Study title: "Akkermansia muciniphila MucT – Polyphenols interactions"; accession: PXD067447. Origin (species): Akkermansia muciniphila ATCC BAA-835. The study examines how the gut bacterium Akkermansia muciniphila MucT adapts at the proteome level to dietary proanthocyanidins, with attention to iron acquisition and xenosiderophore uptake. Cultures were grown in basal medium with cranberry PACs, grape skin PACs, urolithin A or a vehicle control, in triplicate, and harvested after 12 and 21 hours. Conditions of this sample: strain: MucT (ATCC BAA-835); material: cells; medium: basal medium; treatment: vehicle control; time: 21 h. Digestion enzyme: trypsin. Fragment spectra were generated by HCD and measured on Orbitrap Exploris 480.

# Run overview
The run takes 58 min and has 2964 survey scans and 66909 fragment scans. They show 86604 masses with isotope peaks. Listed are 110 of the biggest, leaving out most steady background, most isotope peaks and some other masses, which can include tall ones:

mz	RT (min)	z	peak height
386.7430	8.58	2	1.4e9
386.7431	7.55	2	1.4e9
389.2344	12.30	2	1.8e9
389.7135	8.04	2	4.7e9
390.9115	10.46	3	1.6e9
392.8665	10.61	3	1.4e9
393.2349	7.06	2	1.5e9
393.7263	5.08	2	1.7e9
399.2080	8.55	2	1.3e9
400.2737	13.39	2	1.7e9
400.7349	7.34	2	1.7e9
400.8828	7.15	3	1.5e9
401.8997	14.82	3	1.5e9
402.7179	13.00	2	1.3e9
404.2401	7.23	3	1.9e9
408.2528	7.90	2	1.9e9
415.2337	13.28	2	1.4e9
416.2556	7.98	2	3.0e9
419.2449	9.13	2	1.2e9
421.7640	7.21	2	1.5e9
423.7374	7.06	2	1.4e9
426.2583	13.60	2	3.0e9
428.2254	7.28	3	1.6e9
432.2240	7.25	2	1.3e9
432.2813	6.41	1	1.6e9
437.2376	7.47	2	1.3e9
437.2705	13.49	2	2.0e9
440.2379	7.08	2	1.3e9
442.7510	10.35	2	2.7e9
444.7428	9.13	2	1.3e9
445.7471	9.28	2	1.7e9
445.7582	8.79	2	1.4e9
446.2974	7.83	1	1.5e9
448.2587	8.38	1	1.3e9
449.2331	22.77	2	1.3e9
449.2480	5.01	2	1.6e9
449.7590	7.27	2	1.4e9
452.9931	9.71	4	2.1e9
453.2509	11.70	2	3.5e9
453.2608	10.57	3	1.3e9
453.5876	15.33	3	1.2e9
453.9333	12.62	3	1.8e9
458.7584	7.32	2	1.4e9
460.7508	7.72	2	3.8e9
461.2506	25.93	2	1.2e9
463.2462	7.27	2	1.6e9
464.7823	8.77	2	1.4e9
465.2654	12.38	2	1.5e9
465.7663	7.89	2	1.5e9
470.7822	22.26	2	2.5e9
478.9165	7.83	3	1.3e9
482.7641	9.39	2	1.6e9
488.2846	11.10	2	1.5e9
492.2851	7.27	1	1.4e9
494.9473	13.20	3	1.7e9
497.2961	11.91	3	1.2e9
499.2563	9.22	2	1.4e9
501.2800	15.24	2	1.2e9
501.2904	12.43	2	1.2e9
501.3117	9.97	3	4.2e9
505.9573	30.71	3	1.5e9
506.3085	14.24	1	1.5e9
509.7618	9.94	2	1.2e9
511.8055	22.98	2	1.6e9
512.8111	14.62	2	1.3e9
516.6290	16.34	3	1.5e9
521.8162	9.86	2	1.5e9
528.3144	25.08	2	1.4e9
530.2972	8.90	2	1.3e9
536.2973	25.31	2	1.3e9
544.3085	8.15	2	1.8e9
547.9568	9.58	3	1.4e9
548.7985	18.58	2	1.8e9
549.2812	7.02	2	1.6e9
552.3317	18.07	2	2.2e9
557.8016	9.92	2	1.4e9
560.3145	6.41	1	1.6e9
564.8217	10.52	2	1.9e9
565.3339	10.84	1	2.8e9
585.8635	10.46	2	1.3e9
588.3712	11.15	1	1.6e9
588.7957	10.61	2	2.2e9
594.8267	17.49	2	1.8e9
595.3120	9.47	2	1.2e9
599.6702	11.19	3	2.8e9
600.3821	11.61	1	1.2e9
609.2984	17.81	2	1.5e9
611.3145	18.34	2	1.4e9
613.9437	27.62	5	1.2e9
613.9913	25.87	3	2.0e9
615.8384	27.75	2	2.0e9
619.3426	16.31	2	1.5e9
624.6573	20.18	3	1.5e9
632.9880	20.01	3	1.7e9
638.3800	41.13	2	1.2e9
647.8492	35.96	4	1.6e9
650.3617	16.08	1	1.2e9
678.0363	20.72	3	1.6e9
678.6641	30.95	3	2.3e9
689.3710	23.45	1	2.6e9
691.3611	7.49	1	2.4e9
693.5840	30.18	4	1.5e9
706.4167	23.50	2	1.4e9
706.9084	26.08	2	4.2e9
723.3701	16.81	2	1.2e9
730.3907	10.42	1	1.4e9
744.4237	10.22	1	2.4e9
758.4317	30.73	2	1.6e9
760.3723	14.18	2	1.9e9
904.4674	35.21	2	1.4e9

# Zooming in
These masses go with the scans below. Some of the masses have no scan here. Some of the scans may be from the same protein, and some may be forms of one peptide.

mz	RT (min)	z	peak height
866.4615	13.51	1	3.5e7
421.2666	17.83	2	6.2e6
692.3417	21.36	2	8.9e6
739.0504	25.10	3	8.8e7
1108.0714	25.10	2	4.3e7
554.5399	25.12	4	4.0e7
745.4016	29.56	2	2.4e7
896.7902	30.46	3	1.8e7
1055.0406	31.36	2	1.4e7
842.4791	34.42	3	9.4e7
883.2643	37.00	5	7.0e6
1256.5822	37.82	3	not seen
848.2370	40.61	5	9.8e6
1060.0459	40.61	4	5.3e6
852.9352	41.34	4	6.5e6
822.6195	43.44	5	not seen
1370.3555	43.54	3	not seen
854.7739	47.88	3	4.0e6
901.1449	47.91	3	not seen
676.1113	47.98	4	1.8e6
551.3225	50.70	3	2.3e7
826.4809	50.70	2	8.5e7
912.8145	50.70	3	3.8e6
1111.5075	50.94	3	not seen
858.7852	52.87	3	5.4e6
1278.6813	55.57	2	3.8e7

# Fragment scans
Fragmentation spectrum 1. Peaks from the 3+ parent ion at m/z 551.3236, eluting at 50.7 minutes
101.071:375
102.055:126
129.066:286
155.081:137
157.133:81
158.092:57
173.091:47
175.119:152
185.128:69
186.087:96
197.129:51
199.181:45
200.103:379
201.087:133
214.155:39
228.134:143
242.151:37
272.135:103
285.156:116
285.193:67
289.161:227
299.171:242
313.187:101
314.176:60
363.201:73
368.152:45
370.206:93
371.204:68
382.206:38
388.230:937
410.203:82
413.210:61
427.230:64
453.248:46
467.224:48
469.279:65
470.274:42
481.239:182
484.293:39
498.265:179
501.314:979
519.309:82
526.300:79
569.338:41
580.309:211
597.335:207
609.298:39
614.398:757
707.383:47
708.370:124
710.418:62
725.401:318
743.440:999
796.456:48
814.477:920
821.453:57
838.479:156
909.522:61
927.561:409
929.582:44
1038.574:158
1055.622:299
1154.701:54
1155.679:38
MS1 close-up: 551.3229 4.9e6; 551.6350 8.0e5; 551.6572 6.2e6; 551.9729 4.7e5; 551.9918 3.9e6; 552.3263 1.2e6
Proposed peptide: GAALNAVQIAELLVNR
Conf.: very strong
Protein: Aspartate-semialdehyde dehydrogenase (asd, B2URK5)
Interpreted peaks:
- 101.071: a2
- 102.055: immonium E
- 129.066: b2
- 157.133: internal AL-CO
- 158.092: y1-NH3
- 173.091: internal AE-CO
- 175.119: y1
- 185.128: internal AL
- 186.087: internal NA
- 200.103: b3
- 201.087: internal AE
- 214.155: internal QI-CO
- 228.134: internal LN
- 242.151: internal QI
- 272.135: y2-NH3
- 285.156: internal NAV
- 285.193: a4
- 289.161: y2
- 299.171: internal ALN
- 313.187: b4
- 370.206: internal AALN
- 371.204: y3-NH3
- 388.230: y3
- 410.203: b5-NH3
- 427.230: b5
- 470.274: a6
- 481.239: b6-NH3
- 498.265: b6
- 501.314: y4
- 519.309: y9-H2O(2+)
- 569.338: y10-NH3(2+)
- 580.309: b7-NH3
- 597.335: b7
- 614.398: y5
- 707.383: b8-H2O
- 708.370: b8-NH3
- 743.440: y6
- 814.477: y7
- 821.453: b9-NH3
- 838.479: b9
- 909.522: b10
- 927.561: y8
- 1055.622: y9

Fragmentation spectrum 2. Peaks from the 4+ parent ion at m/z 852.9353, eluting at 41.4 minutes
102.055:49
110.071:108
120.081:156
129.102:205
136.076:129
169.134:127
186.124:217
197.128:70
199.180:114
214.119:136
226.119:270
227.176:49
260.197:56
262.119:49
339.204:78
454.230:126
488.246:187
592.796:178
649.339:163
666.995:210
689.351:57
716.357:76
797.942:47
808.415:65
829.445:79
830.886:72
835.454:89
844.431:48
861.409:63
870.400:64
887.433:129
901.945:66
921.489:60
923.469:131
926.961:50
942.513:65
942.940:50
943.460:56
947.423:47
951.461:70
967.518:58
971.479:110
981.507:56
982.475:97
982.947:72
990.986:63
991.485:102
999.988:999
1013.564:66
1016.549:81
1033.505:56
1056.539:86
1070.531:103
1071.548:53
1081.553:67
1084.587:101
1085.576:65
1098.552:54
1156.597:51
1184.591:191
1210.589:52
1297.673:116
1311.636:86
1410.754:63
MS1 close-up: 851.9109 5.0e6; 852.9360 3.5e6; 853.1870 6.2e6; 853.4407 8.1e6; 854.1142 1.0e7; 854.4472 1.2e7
Proposed peptide: NVYPHQIAFNLLPQIDSFTENGYTKEELK
Conf.: very strong
Protein: Aspartate-semialdehyde dehydrogenase (asd, B2URK5)
Interpreted peaks:
- 102.055: immonium E
- 110.071: immonium H
- 120.081: immonium F
- 129.102: y1-H2O
- 136.076: immonium Y
- 186.124: a2
- 199.180: internal LL-CO
- 214.119: b2
- 226.119: internal PQ
- 227.176: internal LL
- 260.197: y2
- 262.119: internal FN
- 339.204: internal LPQ
- 454.230: internal PQID
- 592.796: b10(2+)
- 649.339: b11(2+)
- 666.995: y17(3+)
- 830.886: y14(2+)
- 887.433: y15(2+)
- 923.469: b8
- 942.940: y16-NH3(2+)
- 951.461: y16(2+)
- 967.518: y8
- 990.986: y17-H2O(2+)
- 991.485: y17-NH3(2+)
- 999.988: y17(2+)
- 1056.539: y18(2+)
- 1070.531: b9
- 1081.553: y9
- 1156.597: a10
- 1184.591: b10
- 1210.589: y10
- 1297.673: b11
- 1311.636: y11
- 1410.754: b12

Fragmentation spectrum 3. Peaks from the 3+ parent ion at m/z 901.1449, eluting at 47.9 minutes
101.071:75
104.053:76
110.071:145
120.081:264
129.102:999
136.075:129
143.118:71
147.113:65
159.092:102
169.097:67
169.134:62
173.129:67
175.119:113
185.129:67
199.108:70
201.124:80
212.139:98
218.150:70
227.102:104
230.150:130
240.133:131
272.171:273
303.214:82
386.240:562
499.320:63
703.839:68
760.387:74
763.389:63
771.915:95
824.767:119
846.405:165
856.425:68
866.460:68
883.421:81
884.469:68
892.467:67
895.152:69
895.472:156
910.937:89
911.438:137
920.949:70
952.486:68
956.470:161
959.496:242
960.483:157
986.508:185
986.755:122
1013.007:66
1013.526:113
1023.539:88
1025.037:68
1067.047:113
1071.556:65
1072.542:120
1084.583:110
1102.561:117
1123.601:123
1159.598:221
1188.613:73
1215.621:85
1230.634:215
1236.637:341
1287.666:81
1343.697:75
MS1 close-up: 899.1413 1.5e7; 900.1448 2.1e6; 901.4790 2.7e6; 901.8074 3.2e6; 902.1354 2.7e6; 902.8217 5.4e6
Proposed peptide: KTPELSLDSIMQKASILCDEIPAAK
Conf.: very strong
Protein: Transporter, hydrophobe/amphiphile efflux-1 (HAE1) family (Amuc_2030, B2UP69)
Interpreted peaks:
- 101.071: immonium Q
- 104.053: immonium M
- 129.102: y1-H2O
- 147.113: y1
- 169.097: internal PA
- 199.108: internal TP
- 201.124: y2-NH3
- 212.139: b2-H2O
- 218.150: y2
- 227.102: internal PE
- 230.150: b2
- 240.133: internal PAA
- 386.240: y4
- 499.320: y5
- 763.389: b14-NH3(2+)
- 771.915: b14(2+)
- 824.767: y23(3+)
- 846.405: y8
- 866.460: b8-H2O
- 884.469: b8
- 895.152: parent-H2O(3+)
- 895.472: parent-NH3(3+)
- 959.496: y9
- 1023.539: y19(2+)
- 1067.047: y20(2+)
- 1084.583: b10
- 1123.601: y21(2+)
- 1159.598: y11
- 1215.621: b11
- 1230.634: y12
- 1236.637: y23(2+)
- 1343.697: b12

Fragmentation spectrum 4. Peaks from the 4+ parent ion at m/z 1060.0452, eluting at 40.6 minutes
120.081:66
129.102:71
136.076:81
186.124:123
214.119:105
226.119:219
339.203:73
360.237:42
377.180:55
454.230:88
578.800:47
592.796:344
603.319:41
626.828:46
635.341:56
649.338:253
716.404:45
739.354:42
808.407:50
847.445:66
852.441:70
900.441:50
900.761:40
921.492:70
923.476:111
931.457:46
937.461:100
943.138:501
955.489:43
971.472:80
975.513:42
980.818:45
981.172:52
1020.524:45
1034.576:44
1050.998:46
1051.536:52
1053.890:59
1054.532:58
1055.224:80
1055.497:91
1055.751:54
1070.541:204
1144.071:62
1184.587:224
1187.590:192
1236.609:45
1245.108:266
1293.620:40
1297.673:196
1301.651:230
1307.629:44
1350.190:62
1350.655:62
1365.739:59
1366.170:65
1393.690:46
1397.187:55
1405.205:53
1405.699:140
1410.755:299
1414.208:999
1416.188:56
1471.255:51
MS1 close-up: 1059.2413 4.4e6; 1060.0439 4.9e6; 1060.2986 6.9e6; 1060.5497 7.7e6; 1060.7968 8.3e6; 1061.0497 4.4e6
Relative to scan 2, the neutral mass is about 828.44 Da heavier. Shared peaks include that scan's b2, b8, b9, b10, b10(2+), b11, b11(2+) and b12. Shifted by that mass, divided by the ion's charge: that scan's y14(2+) to 1245.108 (y21(2+) here), y15(2+) to 1301.651 (y22(2+) here), y17(2+) to 1414.208 (y24(2+) here), y17(3+) to 943.138 (y24(3+) here).
Proposed peptide: NVYPHQIAFNLLPQIDSFTENGYTKEELKMLNEGRK
Conf.: very strong
Protein: Aspartate-semialdehyde dehydrogenase (asd, B2URK5)
Interpreted peaks:
- 120.081: immonium F
- 129.102: y1-H2O
- 136.076: immonium Y
- 186.124: a2
- 214.119: b2
- 226.119: internal PQ
- 339.203: internal LPQ
- 360.237: y3
- 377.180: b3
- 454.230: internal PQID
- 592.796: b10(2+)
- 603.319: y5
- 649.338: b11(2+)
- 716.404: y6
- 739.354: b6
- 847.445: y7
- 852.441: b7
- 923.476: b8
- 943.138: y24(3+)
- 955.489: y16(2+)
- 1070.541: b9
- 1144.071: y19(2+)
- 1184.587: b10
- 1187.590: y20(2+)
- 1245.108: y21(2+)
- 1297.673: b11
- 1301.651: y22(2+)
- 1405.205: y24-H2O(2+)
- 1405.699: y24-NH3(2+)
- 1410.755: b12
- 1414.208: y24(2+)

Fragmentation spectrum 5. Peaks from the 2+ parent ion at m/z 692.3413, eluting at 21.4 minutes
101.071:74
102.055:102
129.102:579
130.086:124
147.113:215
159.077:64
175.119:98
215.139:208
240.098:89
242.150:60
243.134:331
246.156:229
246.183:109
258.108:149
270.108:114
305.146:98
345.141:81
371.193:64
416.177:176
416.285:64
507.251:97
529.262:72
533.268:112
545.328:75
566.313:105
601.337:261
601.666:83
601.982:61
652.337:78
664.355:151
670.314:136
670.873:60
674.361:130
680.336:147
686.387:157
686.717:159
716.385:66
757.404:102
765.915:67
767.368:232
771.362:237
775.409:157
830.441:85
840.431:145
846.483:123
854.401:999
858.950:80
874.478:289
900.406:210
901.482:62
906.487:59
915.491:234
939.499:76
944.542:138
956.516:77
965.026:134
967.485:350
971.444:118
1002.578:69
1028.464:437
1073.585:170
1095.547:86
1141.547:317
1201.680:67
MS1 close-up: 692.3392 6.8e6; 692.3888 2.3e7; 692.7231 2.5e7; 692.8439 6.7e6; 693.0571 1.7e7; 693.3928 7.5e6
Proposed peptide: IELGAETYTGSSR
Conf.: very strong
Protein: Transporter, hydrophobe/amphiphile efflux-1 (HAE1) family (Amuc_2030, B2UP69)
Interpreted peaks:
- 102.055: immonium E
- 175.119: y1
- 215.139: a2
- 240.098: internal GAE-H2O
- 242.150: internal LGA
- 243.134: b2
- 258.108: internal GAE
- 371.193: internal ELGA
- 507.251: y5
- 670.314: y6
- 771.362: y7
- 900.406: y8
- 971.444: y9
- 1028.464: y10
- 1141.547: y11
Likely also present: QRFLETVKEGDKVEGIVK, charge 3, m/z 692.39; its peaks: y1 147.113, y2 246.183, y4 416.285, y5 545.328, b5 674.361, b6 775.409, b7 874.478, y9 944.542, b8 1002.578, y10 1073.585, y11 1201.680

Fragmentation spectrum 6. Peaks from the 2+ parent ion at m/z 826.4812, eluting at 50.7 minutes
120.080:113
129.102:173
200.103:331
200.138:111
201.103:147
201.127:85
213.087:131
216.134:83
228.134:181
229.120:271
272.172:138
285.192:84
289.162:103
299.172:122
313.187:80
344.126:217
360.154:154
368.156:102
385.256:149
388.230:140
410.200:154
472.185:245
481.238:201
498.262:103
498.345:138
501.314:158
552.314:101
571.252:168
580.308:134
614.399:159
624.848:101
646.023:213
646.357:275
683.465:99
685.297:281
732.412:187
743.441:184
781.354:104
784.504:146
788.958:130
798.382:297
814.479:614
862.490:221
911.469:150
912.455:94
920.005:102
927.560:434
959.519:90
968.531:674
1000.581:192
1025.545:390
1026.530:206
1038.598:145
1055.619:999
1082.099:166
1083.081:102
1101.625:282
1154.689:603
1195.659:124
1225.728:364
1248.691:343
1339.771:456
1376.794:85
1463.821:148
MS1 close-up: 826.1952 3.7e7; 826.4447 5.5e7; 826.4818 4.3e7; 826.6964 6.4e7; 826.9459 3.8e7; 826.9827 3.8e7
Same neutral mass as scan 1, in a different charge state and at about the same time. Shared peaks include that scan's y2, y3, y4, y5, y6, y7, y8 and y9.
Proposed peptide: GAALNAVQIAELLVNR
Conf.: very strong
Protein: Aspartate-semialdehyde dehydrogenase (asd, B2URK5)
Interpreted peaks:
- 200.103: b3
- 200.138: internal LN-CO
- 228.134: internal LN
- 285.192: a4
- 289.162: y2
- 299.172: internal ALN
- 313.187: b4
- 388.230: y3
- 410.200: b5-NH3
- 481.238: b6-NH3
- 498.262: b6
- 501.314: y4
- 580.308: b7-NH3
- 614.399: y5
- 743.441: y6
- 788.958: y15-H2O(2+)
- 814.479: y7
- 927.560: y8
- 1038.598: y9-NH3
- 1055.619: y9
- 1154.689: y10
- 1225.728: y11
- 1339.771: y12
Likely also present: LDIPMDQVNLLNPDFLSKFTSETGKILPR, charge 4, m/z 826.19; its peaks: b2 229.120, y2 272.172, y3 385.256, y7 784.504, b8 912.455, y9 1000.581, y10 1101.625, y11 1248.691, y12 1376.794, y13 1463.821

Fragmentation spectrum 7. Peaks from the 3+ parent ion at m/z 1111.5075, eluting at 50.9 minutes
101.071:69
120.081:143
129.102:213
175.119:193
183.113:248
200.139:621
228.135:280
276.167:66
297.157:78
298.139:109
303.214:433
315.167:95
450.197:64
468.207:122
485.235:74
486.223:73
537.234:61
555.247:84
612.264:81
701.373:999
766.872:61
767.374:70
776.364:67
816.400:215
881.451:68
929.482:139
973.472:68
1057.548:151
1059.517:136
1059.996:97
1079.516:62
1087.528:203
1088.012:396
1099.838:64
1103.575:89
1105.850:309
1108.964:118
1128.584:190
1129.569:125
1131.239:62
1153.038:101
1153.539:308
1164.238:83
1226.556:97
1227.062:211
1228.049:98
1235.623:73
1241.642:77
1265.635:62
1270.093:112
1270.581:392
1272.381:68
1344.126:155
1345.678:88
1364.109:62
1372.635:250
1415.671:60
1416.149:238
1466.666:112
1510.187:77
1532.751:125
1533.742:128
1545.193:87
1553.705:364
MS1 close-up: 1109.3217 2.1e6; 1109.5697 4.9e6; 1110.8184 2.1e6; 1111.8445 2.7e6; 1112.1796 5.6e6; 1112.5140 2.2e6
Proposed peptide: QVSSTSGFSFMGGNGENLGMCIAQLDPWDKR
Conf.: very strong
Protein: Transporter, hydrophobe/amphiphile efflux-1 (HAE1) family (Amuc_2030, B2UP69)
Interpreted peaks:
- 101.071: a1
- 120.081: immonium F
- 175.119: y1
- 200.139: a2
- 228.135: b2
- 297.157: b3-H2O
- 298.139: b3-NH3
- 303.214: y2
- 315.167: b3
- 485.235: b5-H2O
- 486.223: b5-NH3
- 701.373: y5
- 766.872: y13(2+)
- 767.374: y13(2+) M+1
- 776.364: b8-H2O
- 816.400: y6
- 929.482: y7
- 973.472: y17(2+)
- 1057.548: y8
- 1087.528: y20(2+)
- 1105.850: parent-NH3(3+)
- 1128.584: y9
- 1153.038: y21(2+)
- 1226.556: y22(2+)
- 1227.062: y22(2+) M+1
- 1270.093: y23(2+)
- 1532.751: y13
- 1533.742: y13 M+1

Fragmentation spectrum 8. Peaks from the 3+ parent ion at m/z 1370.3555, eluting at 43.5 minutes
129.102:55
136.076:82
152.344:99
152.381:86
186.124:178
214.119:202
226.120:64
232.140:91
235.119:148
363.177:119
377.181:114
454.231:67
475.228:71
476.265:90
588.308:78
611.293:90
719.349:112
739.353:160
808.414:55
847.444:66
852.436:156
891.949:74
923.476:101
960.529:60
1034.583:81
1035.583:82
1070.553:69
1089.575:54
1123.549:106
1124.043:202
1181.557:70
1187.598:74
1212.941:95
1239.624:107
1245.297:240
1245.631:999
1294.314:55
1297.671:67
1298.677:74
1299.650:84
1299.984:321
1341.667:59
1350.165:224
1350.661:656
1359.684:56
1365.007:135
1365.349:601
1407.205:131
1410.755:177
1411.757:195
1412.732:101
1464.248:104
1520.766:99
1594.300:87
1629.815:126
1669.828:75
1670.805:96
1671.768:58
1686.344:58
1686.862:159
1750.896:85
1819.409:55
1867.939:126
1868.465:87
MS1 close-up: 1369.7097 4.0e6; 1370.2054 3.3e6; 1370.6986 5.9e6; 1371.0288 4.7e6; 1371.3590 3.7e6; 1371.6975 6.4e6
Compared with scan 4, the neutral mass is about 128.11 Da lighter. Recurring here: that scan's b2, b3, b6, b7, b8, b9, b11 and b12. Moved by the same mass, divided by the ion's charge: scan 4's y6 to 588.308 (y5 here), y7 to 719.349 (y6 here), y20(2+) to 1123.549 (y19(2+) here), y24(2+) to 1350.165 (y23(2+) here).
Proposed peptide: NVYPHQIAFNLLPQIDSFTENGYTKEELKMLNEGR
Conf.: very strong
Protein: Aspartate-semialdehyde dehydrogenase (asd, B2URK5)
Interpreted peaks:
- 136.076: immonium Y
- 186.124: a2
- 214.119: b2
- 232.140: y2
- 363.177: internal PHQ
- 377.181: b3
- 454.231: internal PQID
- 475.228: y4
- 476.265: internal PHQI
- 588.308: y5
- 611.293: b5
- 719.349: y6
- 739.353: b6
- 847.444: y7
- 852.436: b7
- 923.476: b8
- 960.529: y8
- 1070.553: b9
- 1089.575: y9
- 1123.549: y19(2+)
- 1124.043: y19(2+) M+1
- 1297.671: b11
- 1298.677: b11 M+1
- 1350.165: y23(2+)
- 1350.661: y23(2+) M+1
- 1410.755: b12
- 1411.757: b12 M+1
- 1686.862: b29-H2O(2+)

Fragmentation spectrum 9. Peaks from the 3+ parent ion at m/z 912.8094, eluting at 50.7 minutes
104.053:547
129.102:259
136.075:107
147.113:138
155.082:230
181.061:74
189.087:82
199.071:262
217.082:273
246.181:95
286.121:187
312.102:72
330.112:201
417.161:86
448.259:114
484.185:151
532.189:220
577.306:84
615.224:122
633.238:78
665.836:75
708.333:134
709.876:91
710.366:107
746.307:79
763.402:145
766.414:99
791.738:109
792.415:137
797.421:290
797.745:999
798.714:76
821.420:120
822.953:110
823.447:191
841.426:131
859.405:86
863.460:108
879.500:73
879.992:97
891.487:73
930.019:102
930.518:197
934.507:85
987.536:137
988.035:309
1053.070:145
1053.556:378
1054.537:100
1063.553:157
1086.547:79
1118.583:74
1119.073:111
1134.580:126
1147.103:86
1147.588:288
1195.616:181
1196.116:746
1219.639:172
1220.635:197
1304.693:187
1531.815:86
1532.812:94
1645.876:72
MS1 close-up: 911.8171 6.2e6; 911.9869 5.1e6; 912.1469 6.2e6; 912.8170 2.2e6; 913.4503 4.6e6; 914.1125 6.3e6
Proposed peptide: MNQAPHVAIVGATGAVGVEILSCLETR
Conf.: strong
Protein: Aspartate-semialdehyde dehydrogenase (asd, B2URK5)
Interpreted peaks:
- 104.053: immonium M
- 665.836: b14-NH3(2+)
- 708.333: y6
- 709.876: b15(2+)
- 821.420: y7
- 934.507: y8
- 1063.553: y9
- 1118.583: b11
- 1219.639: y11
- 1220.635: y11 M+1
Likely also present: ESMPGMMDTILNLGLNEKSVEAMVK, charge 3, m/z 913.12; its peaks: y1 147.113, b2 217.082, y2 246.181, y4 448.259, y5 577.306, b6 633.238, y7 763.402, y10 1134.580, y12 1304.693, y14 1531.815

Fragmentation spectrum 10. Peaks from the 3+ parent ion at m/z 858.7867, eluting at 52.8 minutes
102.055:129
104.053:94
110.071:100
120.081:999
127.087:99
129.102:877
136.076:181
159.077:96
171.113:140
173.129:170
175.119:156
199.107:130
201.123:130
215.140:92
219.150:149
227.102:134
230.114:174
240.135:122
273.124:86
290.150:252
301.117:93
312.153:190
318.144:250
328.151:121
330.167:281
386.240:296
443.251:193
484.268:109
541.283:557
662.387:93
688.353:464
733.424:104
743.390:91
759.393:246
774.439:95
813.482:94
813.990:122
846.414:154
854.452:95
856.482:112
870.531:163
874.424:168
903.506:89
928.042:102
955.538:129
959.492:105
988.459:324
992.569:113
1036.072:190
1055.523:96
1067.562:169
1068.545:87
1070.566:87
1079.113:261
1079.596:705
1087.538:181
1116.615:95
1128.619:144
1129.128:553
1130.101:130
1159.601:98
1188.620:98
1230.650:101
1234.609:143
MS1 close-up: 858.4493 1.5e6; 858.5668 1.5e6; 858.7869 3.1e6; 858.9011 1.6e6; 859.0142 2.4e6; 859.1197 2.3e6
Proposed peptide: TPELSLDSIMQKASILCDEIPAAK via the M+1 peak
Conf.: moderate
Other possibilities: TPELSLDSIMQ(deam)KASILCDEIPAAK [very weak]
The 1 Da shift has two readings: isotope or deamidation.
Protein: Transporter, hydrophobe/amphiphile efflux-1 (HAE1) family (Amuc_2030, B2UP69)
Interpreted peaks for the first candidate:
- 102.055: immonium E
- 104.053: immonium M
- 129.102: y1-H2O
- 171.113: a2
- 199.107: b2
- 201.123: y2-NH3
- 328.151: b3
- 386.240: y4
- 743.390: y7
- 846.414: y8
- 959.492: y9
- 1087.538: b10
- 1159.601: y11
- 1230.650: y12

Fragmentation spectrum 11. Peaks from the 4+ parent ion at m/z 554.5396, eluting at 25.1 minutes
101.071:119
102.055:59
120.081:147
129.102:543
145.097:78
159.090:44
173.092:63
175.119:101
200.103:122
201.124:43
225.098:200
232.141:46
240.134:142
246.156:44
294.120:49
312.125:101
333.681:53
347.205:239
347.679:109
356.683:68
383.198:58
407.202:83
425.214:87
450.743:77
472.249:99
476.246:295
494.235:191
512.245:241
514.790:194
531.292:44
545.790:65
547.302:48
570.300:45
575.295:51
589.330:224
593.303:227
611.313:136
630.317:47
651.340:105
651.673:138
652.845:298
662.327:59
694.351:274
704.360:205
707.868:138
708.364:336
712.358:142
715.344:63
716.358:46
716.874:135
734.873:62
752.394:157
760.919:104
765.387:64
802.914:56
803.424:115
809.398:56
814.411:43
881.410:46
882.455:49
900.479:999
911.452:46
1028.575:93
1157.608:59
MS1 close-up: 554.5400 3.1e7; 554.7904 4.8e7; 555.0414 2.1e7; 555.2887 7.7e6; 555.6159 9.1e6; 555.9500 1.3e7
Proposed peptide: SHSISVTAQFEKPVDLETAR
Conf.: very strong
Protein: Aspartate-semialdehyde dehydrogenase (asd, B2URK5)
Interpreted peaks:
- 101.071: immonium Q
- 102.055: immonium E
- 120.081: immonium F
- 145.097: internal TA-CO
- 173.092: internal TA
- 175.119: y1
- 200.103: internal AQ
- 201.124: internal SI
- 225.098: b2
- 246.156: y2
- 294.120: b3-H2O
- 347.205: y3
- 347.679: b7-H2O(2+)
- 356.683: b7(2+)
- 383.198: b8-H2O(2+)
- 407.202: b4-H2O
- 425.214: b4
- 450.743: y8(2+)
- 476.246: y4
- 494.235: b5-H2O
- 512.245: b5
- 514.790: y9(2+)
- 570.300: y10-H2O(2+)
- 589.330: y5
- 593.303: b6-H2O
- 611.313: b6
- 652.845: y11(2+)
- 694.351: b7-H2O
- 704.360: y6
- 707.868: y12-H2O(2+)
- 708.364: y12-NH3(2+)
- 712.358: b7
- 716.874: y12(2+)
- 752.394: y13(2+)
- 765.387: b8-H2O
- 802.914: y14(2+)
- 803.424: y7
- 900.479: y8
- 911.452: b9
- 1028.575: y9
- 1157.608: y10

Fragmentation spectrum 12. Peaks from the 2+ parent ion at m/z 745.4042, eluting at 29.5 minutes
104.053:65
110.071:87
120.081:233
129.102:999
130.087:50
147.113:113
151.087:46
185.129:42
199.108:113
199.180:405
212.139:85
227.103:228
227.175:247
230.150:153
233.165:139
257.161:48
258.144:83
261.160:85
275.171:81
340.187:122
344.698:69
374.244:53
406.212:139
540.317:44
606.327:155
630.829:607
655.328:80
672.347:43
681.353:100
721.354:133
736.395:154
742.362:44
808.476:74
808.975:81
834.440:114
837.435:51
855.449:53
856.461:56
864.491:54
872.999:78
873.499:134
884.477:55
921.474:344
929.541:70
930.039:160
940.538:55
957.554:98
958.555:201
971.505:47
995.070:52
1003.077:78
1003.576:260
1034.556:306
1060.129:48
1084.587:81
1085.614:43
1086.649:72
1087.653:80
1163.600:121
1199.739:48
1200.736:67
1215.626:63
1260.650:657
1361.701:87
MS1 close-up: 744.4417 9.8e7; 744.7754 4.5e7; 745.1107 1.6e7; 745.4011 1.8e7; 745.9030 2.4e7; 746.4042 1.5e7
Against scan 3, the neutral mass is about 1211.62 Da lighter. Shared peaks include that scan's b2, b8, b10, b11 and y1. Moved by the same mass, divided by the ion's charge: scan 3's y23(2+) to 630.829 (y11(2+) here).
Proposed peptide: KTPELSLDSIMQK
Conf.: very strong
Protein: Transporter, hydrophobe/amphiphile efflux-1 (HAE1) family (Amuc_2030, B2UP69)
Interpreted peaks:
- 104.053: immonium M
- 129.102: y1-H2O
- 130.087: y1-NH3
- 147.113: y1
- 199.108: internal TP
- 212.139: b2-H2O
- 227.103: internal PE
- 230.150: b2
- 257.161: y2-H2O
- 258.144: y2-NH3
- 275.171: y2
- 340.187: internal PEL
- 406.212: y3
- 606.327: y5
- 630.829: y11(2+)
- 655.328: internal PELSLD
- 672.347: b12(2+)
- 681.353: y12(2+)
- 721.354: y6
- 736.395: parent-H2O(2+)
- 834.440: y7
- 884.477: b8
- 921.474: y8
- 971.505: b9
- 1034.556: y9
- 1084.587: b10
- 1163.600: y10
- 1215.626: b11
- 1260.650: y11
- 1361.701: y12

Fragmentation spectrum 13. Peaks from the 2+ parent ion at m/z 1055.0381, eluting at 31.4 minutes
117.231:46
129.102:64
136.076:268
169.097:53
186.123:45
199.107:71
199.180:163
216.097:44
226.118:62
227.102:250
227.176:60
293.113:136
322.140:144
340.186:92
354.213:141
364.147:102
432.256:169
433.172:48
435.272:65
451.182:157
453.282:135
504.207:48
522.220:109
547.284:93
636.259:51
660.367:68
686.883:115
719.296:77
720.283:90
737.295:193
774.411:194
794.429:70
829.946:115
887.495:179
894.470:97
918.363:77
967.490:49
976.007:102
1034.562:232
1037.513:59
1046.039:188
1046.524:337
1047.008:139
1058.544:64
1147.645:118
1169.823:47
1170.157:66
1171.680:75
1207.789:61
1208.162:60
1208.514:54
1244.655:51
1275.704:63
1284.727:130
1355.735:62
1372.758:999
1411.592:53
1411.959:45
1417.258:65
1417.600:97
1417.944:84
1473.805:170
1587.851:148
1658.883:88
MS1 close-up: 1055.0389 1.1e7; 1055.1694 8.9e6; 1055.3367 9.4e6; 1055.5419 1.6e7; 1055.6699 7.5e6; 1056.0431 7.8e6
Proposed peptide: SAYEANTPQLFLNIDREK
Conf.: very strong
Protein: Transporter, hydrophobe/amphiphile efflux-1 (HAE1) family (Amuc_2030, B2UP69)
Interpreted peaks:
- 129.102: y1-H2O
- 136.076: immonium Y
- 199.107: internal TP
- 216.097: internal NT
- 226.118: internal PQ
- 293.113: internal YE
- 322.140: b3
- 364.147: internal AYE
- 432.256: y3
- 433.172: b4-H2O
- 451.182: b4
- 504.207: b5-H2O
- 522.220: b5
- 547.284: y4
- 636.259: b6
- 660.367: y5
- 686.883: y11(2+)
- 719.296: b7-H2O
- 720.283: b7-NH3
- 774.411: y6
- 794.429: y13(2+)
- 829.946: y14(2+)
- 887.495: y7
- 894.470: y15(2+)
- 967.490: y16-NH3(2+)
- 976.007: y16(2+)
- 1034.562: y8
- 1046.524: parent-NH3(2+)
- 1147.645: y9
- 1275.704: y10
- 1355.735: y11-NH3
- 1372.758: y11
- 1473.805: y12
- 1587.851: y13
- 1658.883: y14

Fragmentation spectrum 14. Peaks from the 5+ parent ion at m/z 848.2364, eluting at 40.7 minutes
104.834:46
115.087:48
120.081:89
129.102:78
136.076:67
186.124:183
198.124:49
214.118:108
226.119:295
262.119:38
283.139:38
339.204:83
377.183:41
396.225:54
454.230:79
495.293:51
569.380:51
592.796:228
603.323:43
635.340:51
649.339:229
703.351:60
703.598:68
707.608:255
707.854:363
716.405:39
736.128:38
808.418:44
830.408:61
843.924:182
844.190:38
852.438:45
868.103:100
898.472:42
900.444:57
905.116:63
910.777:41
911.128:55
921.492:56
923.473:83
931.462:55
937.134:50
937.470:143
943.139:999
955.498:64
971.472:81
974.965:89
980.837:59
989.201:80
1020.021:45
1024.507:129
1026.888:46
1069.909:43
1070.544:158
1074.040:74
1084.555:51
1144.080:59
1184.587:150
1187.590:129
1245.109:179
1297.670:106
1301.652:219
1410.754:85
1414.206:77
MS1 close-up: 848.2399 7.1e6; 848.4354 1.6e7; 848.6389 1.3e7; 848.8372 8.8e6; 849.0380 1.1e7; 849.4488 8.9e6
Same neutral mass as scan 4, at another charge and at about the same time. The peaks in common include scan 4's y6, y16(2+), y19(2+), y20(2+), y21(2+), y22(2+), y24(2+) and y24(3+).
Proposed peptide: NVYPHQIAFNLLPQIDSFTENGYTKEELKMLNEGRK
Conf.: very strong
Protein: Aspartate-semialdehyde dehydrogenase (asd, B2URK5)
Interpreted peaks:
- 120.081: immonium F
- 129.102: y1-H2O
- 136.076: immonium Y
- 186.124: a2
- 198.124: internal PQ-CO
- 214.118: b2
- 226.119: internal PQ
- 262.119: internal FN
- 339.204: internal LPQ
- 377.183: b3
- 454.230: internal PQID
- 592.796: b10(2+)
- 603.323: y5
- 649.339: b11(2+)
- 716.405: y6
- 830.408: y21(3+)
- 852.438: b7
- 868.103: y22(3+)
- 898.472: y15(2+)
- 910.777: y23(3+)
- 923.473: b8
- 943.139: y24(3+)
- 955.498: y16(2+)
- 980.837: y25(3+)
- 1020.021: y17(2+)
- 1070.544: b9
- 1144.080: y19(2+)
- 1184.587: b10
- 1187.590: y20(2+)
- 1245.109: y21(2+)
- 1297.670: b11
- 1301.652: y22(2+)
- 1410.754: b12
- 1414.206: y24(2+)

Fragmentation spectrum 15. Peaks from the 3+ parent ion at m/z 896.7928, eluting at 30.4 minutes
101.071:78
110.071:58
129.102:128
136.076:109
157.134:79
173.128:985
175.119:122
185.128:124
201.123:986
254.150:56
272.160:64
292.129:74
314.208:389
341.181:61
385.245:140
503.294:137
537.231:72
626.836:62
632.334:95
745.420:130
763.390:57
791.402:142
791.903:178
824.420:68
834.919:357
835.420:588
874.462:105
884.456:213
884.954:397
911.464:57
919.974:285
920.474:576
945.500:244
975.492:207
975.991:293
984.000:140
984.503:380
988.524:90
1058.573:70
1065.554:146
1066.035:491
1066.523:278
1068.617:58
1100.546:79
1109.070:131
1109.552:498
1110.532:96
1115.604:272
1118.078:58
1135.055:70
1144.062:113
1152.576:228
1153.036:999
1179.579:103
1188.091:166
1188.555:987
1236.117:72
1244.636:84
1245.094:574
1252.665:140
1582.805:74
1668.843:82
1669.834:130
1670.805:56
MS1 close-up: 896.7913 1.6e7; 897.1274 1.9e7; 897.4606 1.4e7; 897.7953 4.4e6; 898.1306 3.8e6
Proposed peptide: TVIASSYQAVSGSGQHGIAELETQVR
Conf.: very strong
Protein: Aspartate-semialdehyde dehydrogenase (asd, B2URK5)
Interpreted peaks:
- 101.071: immonium Q
- 110.071: immonium H
- 136.076: immonium Y
- 157.134: internal IA-CO
- 173.128: a2
- 175.119: y1
- 185.128: internal IA
- 201.123: b2
- 254.150: internal IAS-H2O
- 272.160: internal IAS
- 292.129: internal YQ
- 314.208: b3
- 385.245: b4
- 503.294: y4
- 626.836: y11(2+)
- 632.334: y5
- 745.420: y6
- 791.402: y15(2+)
- 791.903: y15(2+) M+1
- 834.919: y16(2+)
- 835.420: y16(2+) M+1
- 874.462: y7
- 884.456: y17(2+)
- 884.954: y17(2+) M+1
- 911.464: y18-NH3(2+)
- 919.974: y18(2+)
- 920.474: y18(2+) M+1
- 945.500: y8
- 975.492: y19-NH3(2+)
- 975.991: y19-NH3(2+) M+1
- 984.000: y19(2+)
- 1058.573: y9
- 1100.546: y21-NH3(2+)
- 1115.604: y10
- 1135.055: b23-H2O(2+)
- 1144.062: b23(2+)
- 1152.576: y22(2+)
- 1179.579: y23-NH3(2+)
- 1188.091: y23(2+)
- 1236.117: y24-NH3(2+)
- 1244.636: y24(2+)
- 1252.665: y11
- 1668.843: y16
- 1669.834: y16 M+1

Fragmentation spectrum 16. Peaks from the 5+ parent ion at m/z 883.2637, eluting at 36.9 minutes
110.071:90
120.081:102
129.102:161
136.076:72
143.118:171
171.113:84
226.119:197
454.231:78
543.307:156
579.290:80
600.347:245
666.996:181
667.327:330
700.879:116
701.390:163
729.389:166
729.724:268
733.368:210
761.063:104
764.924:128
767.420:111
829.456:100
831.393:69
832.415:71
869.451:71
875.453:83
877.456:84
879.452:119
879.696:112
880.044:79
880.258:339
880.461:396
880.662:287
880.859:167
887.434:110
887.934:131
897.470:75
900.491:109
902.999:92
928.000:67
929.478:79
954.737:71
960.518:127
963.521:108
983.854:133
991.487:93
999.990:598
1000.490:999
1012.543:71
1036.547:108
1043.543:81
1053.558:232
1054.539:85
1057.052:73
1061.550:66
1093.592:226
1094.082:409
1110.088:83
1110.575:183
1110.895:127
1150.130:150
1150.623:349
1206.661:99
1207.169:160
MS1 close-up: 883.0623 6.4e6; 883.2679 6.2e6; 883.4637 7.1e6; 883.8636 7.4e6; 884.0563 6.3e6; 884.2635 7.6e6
Proposed peptide: AVVDGHPVVKN(deam)VYPHQIAFNLLPQIDSFTENGYTKEELK via the M+1 peak
Conf.: weak
Other possibilities: AVVDGHPVVKNVYPHQIAFNLLPQIDSFTENGYTKEELK via the M+2 peak [very weak]; AVVDGHPVVKNVYPHQ(deam)IAFNLLPQIDSFTENGYTKEELK via the M+1 peak [very weak]
The 1 Da shift has two readings: isotope or deamidation.
Protein: Aspartate-semialdehyde dehydrogenase (asd, B2URK5), if the peptide is right
Interpreted peaks for the first candidate:
- 110.071: immonium H
- 120.081: immonium F
- 129.102: y1-H2O
- 136.076: immonium Y
- 143.118: a2
- 171.113: b2
- 454.231: internal PQID
- 579.290: b6
- 666.996: y17(3+)
- 667.327: y17(3+) M+1
- 729.724: b20(3+)
- 767.420: b21(3+)
- 879.452: parent-H2O(5+)
- 887.434: y15(2+)
- 887.934: y15(2+) M+1
- 928.000: b17(2+)
- 963.521: b18(2+)
- 991.487: y17-NH3(2+)
- 999.990: y17(2+)
- 1000.490: y17(2+) M+1
- 1094.082: b20(2+)
- 1150.623: b21(2+)
- 1207.169: b22(2+)

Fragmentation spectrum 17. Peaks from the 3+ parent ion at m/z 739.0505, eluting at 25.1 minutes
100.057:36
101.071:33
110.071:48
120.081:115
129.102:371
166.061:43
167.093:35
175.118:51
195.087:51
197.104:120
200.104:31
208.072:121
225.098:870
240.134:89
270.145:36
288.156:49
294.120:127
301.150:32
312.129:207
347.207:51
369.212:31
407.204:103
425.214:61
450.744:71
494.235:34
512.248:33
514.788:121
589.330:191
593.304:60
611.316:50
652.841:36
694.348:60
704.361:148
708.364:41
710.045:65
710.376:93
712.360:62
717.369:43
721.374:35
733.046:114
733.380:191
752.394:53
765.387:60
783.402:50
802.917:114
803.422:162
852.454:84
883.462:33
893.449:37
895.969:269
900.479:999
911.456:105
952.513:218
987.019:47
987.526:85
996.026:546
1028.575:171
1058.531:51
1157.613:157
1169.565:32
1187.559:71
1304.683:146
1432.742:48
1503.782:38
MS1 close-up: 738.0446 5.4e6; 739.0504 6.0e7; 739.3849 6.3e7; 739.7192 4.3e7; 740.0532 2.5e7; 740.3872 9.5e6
Same neutral mass as scan 11, in a different charge state and at about the same time. Recurring here: that scan's y8, y8(2+), y9, y9(2+), y10, y11(2+), y13(2+) and y14(2+).
Proposed peptide: SHSISVTAQFEKPVDLETAR
Conf.: very strong
Protein: Aspartate-semialdehyde dehydrogenase (asd, B2URK5)
Interpreted peaks:
- 101.071: immonium Q
- 110.071: immonium H
- 120.081: immonium F
- 175.118: y1
- 197.104: a2
- 200.104: internal AQ
- 225.098: b2
- 270.145: internal SIS-H2O
- 288.156: internal SIS
- 294.120: b3-H2O
- 301.150: internal TAQ
- 312.129: b3
- 347.207: y3
- 407.204: b4-H2O
- 425.214: b4
- 450.744: y8(2+)
- 494.235: b5-H2O
- 512.248: b5
- 514.788: y9(2+)
- 589.330: y5
- 593.304: b6-H2O
- 611.316: b6
- 652.841: y11(2+)
- 694.348: b7-H2O
- 704.361: y6
- 708.364: y12-NH3(2+)
- 712.360: b7
- 733.046: parent-H2O(3+)
- 733.380: parent-NH3(3+)
- 752.394: y13(2+)
- 765.387: b8-H2O
- 783.402: b8
- 802.917: y14(2+)
- 803.422: y7
- 852.454: y15(2+)
- 883.462: y8-NH3
- 893.449: b9-H2O
- 895.969: y16(2+)
- 900.479: y8
- 911.456: b9
- 952.513: y17(2+)
- 987.019: y18-H2O(2+)
- 987.526: y18-NH3(2+)
- 996.026: y18(2+)
- 1028.575: y9
- 1058.531: b10
- 1157.613: y10
- 1169.565: b11-H2O
- 1187.559: b11
- 1304.683: y11
- 1432.742: y12
- 1503.782: y13

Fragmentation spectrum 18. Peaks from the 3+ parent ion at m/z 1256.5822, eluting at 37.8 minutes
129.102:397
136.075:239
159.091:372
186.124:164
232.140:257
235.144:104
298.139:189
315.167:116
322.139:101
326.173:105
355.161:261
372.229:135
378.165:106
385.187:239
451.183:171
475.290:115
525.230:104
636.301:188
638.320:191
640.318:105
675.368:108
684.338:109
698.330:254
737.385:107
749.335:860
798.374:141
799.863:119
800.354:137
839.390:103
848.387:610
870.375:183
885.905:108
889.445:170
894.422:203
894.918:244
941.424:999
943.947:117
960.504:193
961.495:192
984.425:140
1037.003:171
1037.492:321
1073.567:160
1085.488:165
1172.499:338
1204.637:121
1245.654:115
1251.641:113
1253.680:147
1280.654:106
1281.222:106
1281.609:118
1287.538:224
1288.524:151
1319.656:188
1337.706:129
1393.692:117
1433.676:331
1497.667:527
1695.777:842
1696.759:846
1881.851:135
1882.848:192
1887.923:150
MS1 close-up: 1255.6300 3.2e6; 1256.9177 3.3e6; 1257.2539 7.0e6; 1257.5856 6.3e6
Proposed peptide: SAYEGKPGVALMDNPAEGVWPTPLDSTNGDTCYVGR
Conf.: very strong
Protein: Aspartate-semialdehyde dehydrogenase (asd, B2URK5)
Interpreted peaks:
- 136.075: immonium Y
- 159.091: immonium W
- 186.124: internal GK
- 232.140: y2
- 298.139: internal PAE
- 315.167: internal EGK
- 322.139: b3
- 326.173: internal PLD
- 355.161: internal PAEG
- 385.187: internal WPT
- 451.183: b4
- 636.301: b6
- 698.330: y6
- 749.335: y14(2+)
- 799.863: y15(2+)
- 839.390: y16-H2O(2+)
- 848.387: y16(2+)
- 870.375: y8
- 885.905: b18-NH3(2+)
- 889.445: b9
- 894.422: b18(2+)
- 894.918: b18(2+) M+1
- 941.424: y17(2+)
- 943.947: b19(2+)
- 984.425: y9
- 1037.003: b20(2+)
- 1073.567: b11
- 1085.488: y10
- 1172.499: y11
- 1287.538: y12
- 1319.656: b13
- 1433.676: b14
- 1497.667: y14
- 1695.777: y16
- 1881.851: y17
- 1882.848: y17 M+1

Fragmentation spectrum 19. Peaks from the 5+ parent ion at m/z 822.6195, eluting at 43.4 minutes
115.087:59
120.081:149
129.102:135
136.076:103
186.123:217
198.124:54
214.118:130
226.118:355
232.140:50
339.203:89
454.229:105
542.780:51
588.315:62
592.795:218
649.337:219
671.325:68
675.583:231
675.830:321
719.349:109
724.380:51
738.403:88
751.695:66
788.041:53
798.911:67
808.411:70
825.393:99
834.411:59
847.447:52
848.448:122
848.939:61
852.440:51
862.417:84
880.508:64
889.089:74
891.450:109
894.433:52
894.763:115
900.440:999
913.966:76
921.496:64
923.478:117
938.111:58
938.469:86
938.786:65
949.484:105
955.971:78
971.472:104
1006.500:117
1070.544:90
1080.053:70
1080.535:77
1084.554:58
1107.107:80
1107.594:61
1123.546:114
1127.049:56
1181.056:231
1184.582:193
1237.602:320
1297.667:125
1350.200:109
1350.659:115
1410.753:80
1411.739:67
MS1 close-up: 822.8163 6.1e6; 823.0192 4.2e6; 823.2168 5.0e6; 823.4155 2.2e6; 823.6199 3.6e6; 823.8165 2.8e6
The same neutral mass as scan 8, at another charge and at about the same time. Shared peaks include that scan's b9, b11, b12, y2, y5, y6, y7 and y19(2+).
Proposed peptide: NVYPHQIAFNLLPQIDSFTENGYTKEELKMLNEGR
Conf.: very strong
Protein: Aspartate-semialdehyde dehydrogenase (asd, B2URK5)
Interpreted peaks:
- 120.081: immonium F
- 136.076: immonium Y
- 186.123: a2
- 198.124: internal PQ-CO
- 214.118: b2
- 226.118: internal PQ
- 232.140: y2
- 339.203: internal LPQ
- 454.229: internal PQID
- 588.315: y5
- 592.795: b10(2+)
- 649.337: b11(2+)
- 671.325: y17(3+)
- 719.349: y6
- 724.380: y12(2+)
- 825.393: y21(3+)
- 834.411: y14(2+)
- 847.447: y7
- 852.440: b7
- 891.450: y15(2+)
- 900.440: y23(3+)
- 923.478: b8
- 955.971: y16(2+)
- 1006.500: y17(2+)
- 1070.544: b9
- 1123.546: y19(2+)
- 1181.056: y20(2+)
- 1184.582: b10
- 1237.602: y21(2+)
- 1297.667: b11
- 1410.753: b12

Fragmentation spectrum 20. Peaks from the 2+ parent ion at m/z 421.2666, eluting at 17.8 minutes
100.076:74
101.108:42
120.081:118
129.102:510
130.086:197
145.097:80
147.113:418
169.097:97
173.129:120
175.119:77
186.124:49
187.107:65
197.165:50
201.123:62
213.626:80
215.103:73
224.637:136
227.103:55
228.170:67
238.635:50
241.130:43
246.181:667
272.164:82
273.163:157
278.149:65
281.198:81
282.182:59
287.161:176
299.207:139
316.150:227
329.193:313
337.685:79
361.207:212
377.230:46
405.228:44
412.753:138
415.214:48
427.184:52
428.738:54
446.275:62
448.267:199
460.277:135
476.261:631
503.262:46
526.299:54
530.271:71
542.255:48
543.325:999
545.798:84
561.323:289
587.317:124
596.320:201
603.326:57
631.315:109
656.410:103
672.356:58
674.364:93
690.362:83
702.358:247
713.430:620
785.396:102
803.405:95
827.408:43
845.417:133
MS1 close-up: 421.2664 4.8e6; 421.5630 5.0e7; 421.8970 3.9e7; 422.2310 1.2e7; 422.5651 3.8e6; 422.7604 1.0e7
Proposed peptide: not identified
Several fragments fit a peptide of similar m/z: ATRFPETVDVK, charge 3, m/z 421.56; its peaks: y1 147.113, y2 246.181, b3 329.193, y3 361.207, y4 460.277, b4 476.261, y5 561.323, y6 690.362, b6 702.358, b7 803.405

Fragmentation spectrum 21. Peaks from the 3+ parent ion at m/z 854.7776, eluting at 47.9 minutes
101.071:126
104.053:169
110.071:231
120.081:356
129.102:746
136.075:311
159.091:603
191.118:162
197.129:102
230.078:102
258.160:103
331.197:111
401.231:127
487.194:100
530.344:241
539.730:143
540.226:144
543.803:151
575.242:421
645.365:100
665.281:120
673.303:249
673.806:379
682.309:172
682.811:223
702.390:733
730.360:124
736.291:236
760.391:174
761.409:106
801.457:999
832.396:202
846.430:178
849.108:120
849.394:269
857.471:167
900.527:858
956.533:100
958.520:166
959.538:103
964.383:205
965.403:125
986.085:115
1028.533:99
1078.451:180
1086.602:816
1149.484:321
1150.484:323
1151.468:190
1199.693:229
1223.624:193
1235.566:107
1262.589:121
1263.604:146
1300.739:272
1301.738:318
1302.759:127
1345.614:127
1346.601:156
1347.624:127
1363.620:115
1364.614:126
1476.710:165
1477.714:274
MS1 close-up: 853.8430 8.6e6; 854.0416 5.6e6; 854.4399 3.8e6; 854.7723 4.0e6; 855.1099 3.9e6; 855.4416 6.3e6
Proposed peptide: MRMDMAIDNALTLWVVGDQVRK
Conf.: strong
Protein: Aspartate-semialdehyde dehydrogenase (asd, B2URK5)
Interpreted peaks:
- 101.071: immonium Q
- 104.053: immonium M
- 129.102: y1-H2O
- 159.091: immonium W
- 230.078: internal DN
- 401.231: y7(2+)
- 530.344: y4
- 539.730: b9(2+)
- 543.803: y9(2+)
- 575.242: b10(2+)
- 645.365: y5
- 673.303: b12-H2O(2+)
- 673.806: b12-NH3(2+)
- 682.309: b12(2+)
- 682.811: b12(2+) M+1
- 702.390: y6
- 736.291: b6
- 801.457: y7
- 849.108: parent-NH3(3+)
- 849.394: b7
- 857.471: y15(2+)
- 900.527: y8
- 1078.451: b9
- 1086.602: y9
- 1149.484: b10
- 1150.484: b10 M+1
- 1199.693: y10
- 1262.589: b11
- 1300.739: y11
- 1301.738: y11 M+1
- 1345.614: b12-H2O
- 1346.601: b12-NH3
- 1363.620: b12
- 1364.614: b12 M+1
- 1476.710: b13
- 1477.714: b13 M+1

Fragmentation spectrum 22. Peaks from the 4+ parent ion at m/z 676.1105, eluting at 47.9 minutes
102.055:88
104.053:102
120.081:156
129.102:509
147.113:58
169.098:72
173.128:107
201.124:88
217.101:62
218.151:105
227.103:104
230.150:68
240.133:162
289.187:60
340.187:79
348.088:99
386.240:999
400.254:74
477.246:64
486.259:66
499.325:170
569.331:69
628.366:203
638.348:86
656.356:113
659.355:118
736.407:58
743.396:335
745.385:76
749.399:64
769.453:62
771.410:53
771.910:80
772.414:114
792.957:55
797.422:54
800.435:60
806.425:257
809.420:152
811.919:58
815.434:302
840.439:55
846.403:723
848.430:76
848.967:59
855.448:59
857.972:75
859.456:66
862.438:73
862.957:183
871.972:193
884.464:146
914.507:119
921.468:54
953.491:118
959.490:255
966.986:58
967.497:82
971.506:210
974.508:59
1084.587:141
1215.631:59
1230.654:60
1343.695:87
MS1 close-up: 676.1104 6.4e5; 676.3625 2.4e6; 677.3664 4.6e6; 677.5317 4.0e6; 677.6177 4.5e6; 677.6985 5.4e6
The same neutral mass as scan 3, at another charge and at about the same time. The peaks in common include that scan's b14(2+), y1, y2, y4, y5, y8, y9 and y12.
Proposed peptide: KTPELSLDSIMQKASILCDEIPAAK
Conf.: very strong
Protein: Transporter, hydrophobe/amphiphile efflux-1 (HAE1) family (Amuc_2030, B2UP69)
Interpreted peaks:
- 102.055: immonium E
- 104.053: immonium M
- 129.102: y1-H2O
- 147.113: y1
- 169.098: internal PA
- 201.124: y2-NH3
- 217.101: internal LC
- 218.151: y2
- 227.103: internal PE
- 230.150: b2
- 240.133: internal PAA
- 289.187: y3
- 340.187: internal PEL
- 348.088: internal CDE
- 386.240: y4
- 400.254: internal KASI
- 477.246: b9-H2O(2+)
- 486.259: b9(2+)
- 499.325: y5
- 569.331: b5
- 628.366: y6
- 638.348: b6-H2O
- 656.356: b6
- 736.407: b13(2+)
- 743.396: y7
- 749.399: y21(3+)
- 769.453: b7
- 771.910: b14(2+)
- 772.414: b14(2+) M+1
- 806.425: b15-H2O(2+)
- 809.420: y15(2+)
- 815.434: b15(2+)
- 846.403: y8
- 862.957: b16-H2O(2+)
- 871.972: b16(2+)
- 884.464: b8
- 953.491: b9-H2O
- 959.490: y9
- 966.986: y18(2+)
- 971.506: b9
- 1084.587: b10
- 1215.631: b11
- 1230.654: y12
- 1343.695: b12

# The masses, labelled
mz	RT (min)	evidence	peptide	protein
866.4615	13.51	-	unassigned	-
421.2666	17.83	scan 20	unassigned	-
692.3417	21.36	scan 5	IELGAETYTGSSR	Transporter, hydrophobe/amphiphile efflux-1 (HAE1) family (B2UP69)
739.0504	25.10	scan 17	SHSISVTAQFEKPVDLETAR	asd
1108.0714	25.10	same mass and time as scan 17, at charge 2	SHSISVTAQFEKPVDLETAR	asd
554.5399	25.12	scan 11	SHSISVTAQFEKPVDLETAR	asd
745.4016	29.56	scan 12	KTPELSLDSIMQK	Transporter, hydrophobe/amphiphile efflux-1 (HAE1) family (B2UP69)
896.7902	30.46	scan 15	TVIASSYQAVSGSGQHGIAELETQVR	asd
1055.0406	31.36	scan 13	SAYEANTPQLFLNIDREK	Transporter, hydrophobe/amphiphile efflux-1 (HAE1) family (B2UP69)
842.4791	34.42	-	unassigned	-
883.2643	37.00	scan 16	AVVDGHPVVKN(deam)VYPHQIAFNLLPQIDSFTENGYTKEELK via the M+1 peak (only a guess)	asd, if the peptide is right
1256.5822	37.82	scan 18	SAYEGKPGVALMDNPAEGVWPTPLDSTNGDTCYVGR	asd
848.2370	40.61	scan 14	NVYPHQIAFNLLPQIDSFTENGYTKEELKMLNEGRK	asd
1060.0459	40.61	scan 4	NVYPHQIAFNLLPQIDSFTENGYTKEELKMLNEGRK	asd
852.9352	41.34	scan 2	NVYPHQIAFNLLPQIDSFTENGYTKEELK	asd
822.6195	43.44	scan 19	NVYPHQIAFNLLPQIDSFTENGYTKEELKMLNEGR	asd
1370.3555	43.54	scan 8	NVYPHQIAFNLLPQIDSFTENGYTKEELKMLNEGR	asd
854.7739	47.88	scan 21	MRMDMAIDNALTLWVVGDQVRK	asd
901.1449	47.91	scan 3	KTPELSLDSIMQKASILCDEIPAAK	Transporter, hydrophobe/amphiphile efflux-1 (HAE1) family (B2UP69)
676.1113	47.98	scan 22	KTPELSLDSIMQKASILCDEIPAAK	Transporter, hydrophobe/amphiphile efflux-1 (HAE1) family (B2UP69)
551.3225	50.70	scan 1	GAALNAVQIAELLVNR	asd
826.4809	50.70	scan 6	GAALNAVQIAELLVNR	asd
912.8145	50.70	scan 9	MNQAPHVAIVGATGAVGVEILSCLETR	asd
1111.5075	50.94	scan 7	QVSSTSGFSFMGGNGENLGMCIAQLDPWDKR	Transporter, hydrophobe/amphiphile efflux-1 (HAE1) family (B2UP69)
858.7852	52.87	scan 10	TPELSLDSIMQKASILCDEIPAAK via the M+1 peak (uncertain)	Transporter, hydrophobe/amphiphile efflux-1 (HAE1) family (B2UP69)
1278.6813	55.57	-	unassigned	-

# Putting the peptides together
- Scans 1, 2, 4, 6, 8, 9, 11, 14, 15, 17, 18, 19 and 21: 9 peptides of Aspartate-semialdehyde dehydrogenase (asd, B2URK5). These scans cover residues 1-27, 151-176, 187-222 and 243-336 of its 336 residues. Scan 16 may belong here too.
- Scans 3, 5, 7, 10, 12, 13 and 22: 6 peptides of Transporter, hydrophobe/amphiphile efflux-1 (HAE1) family (Amuc_2030, B2UP69). These scans cover residues 266-278, 601-656 and 711-728 of its 1035 residues.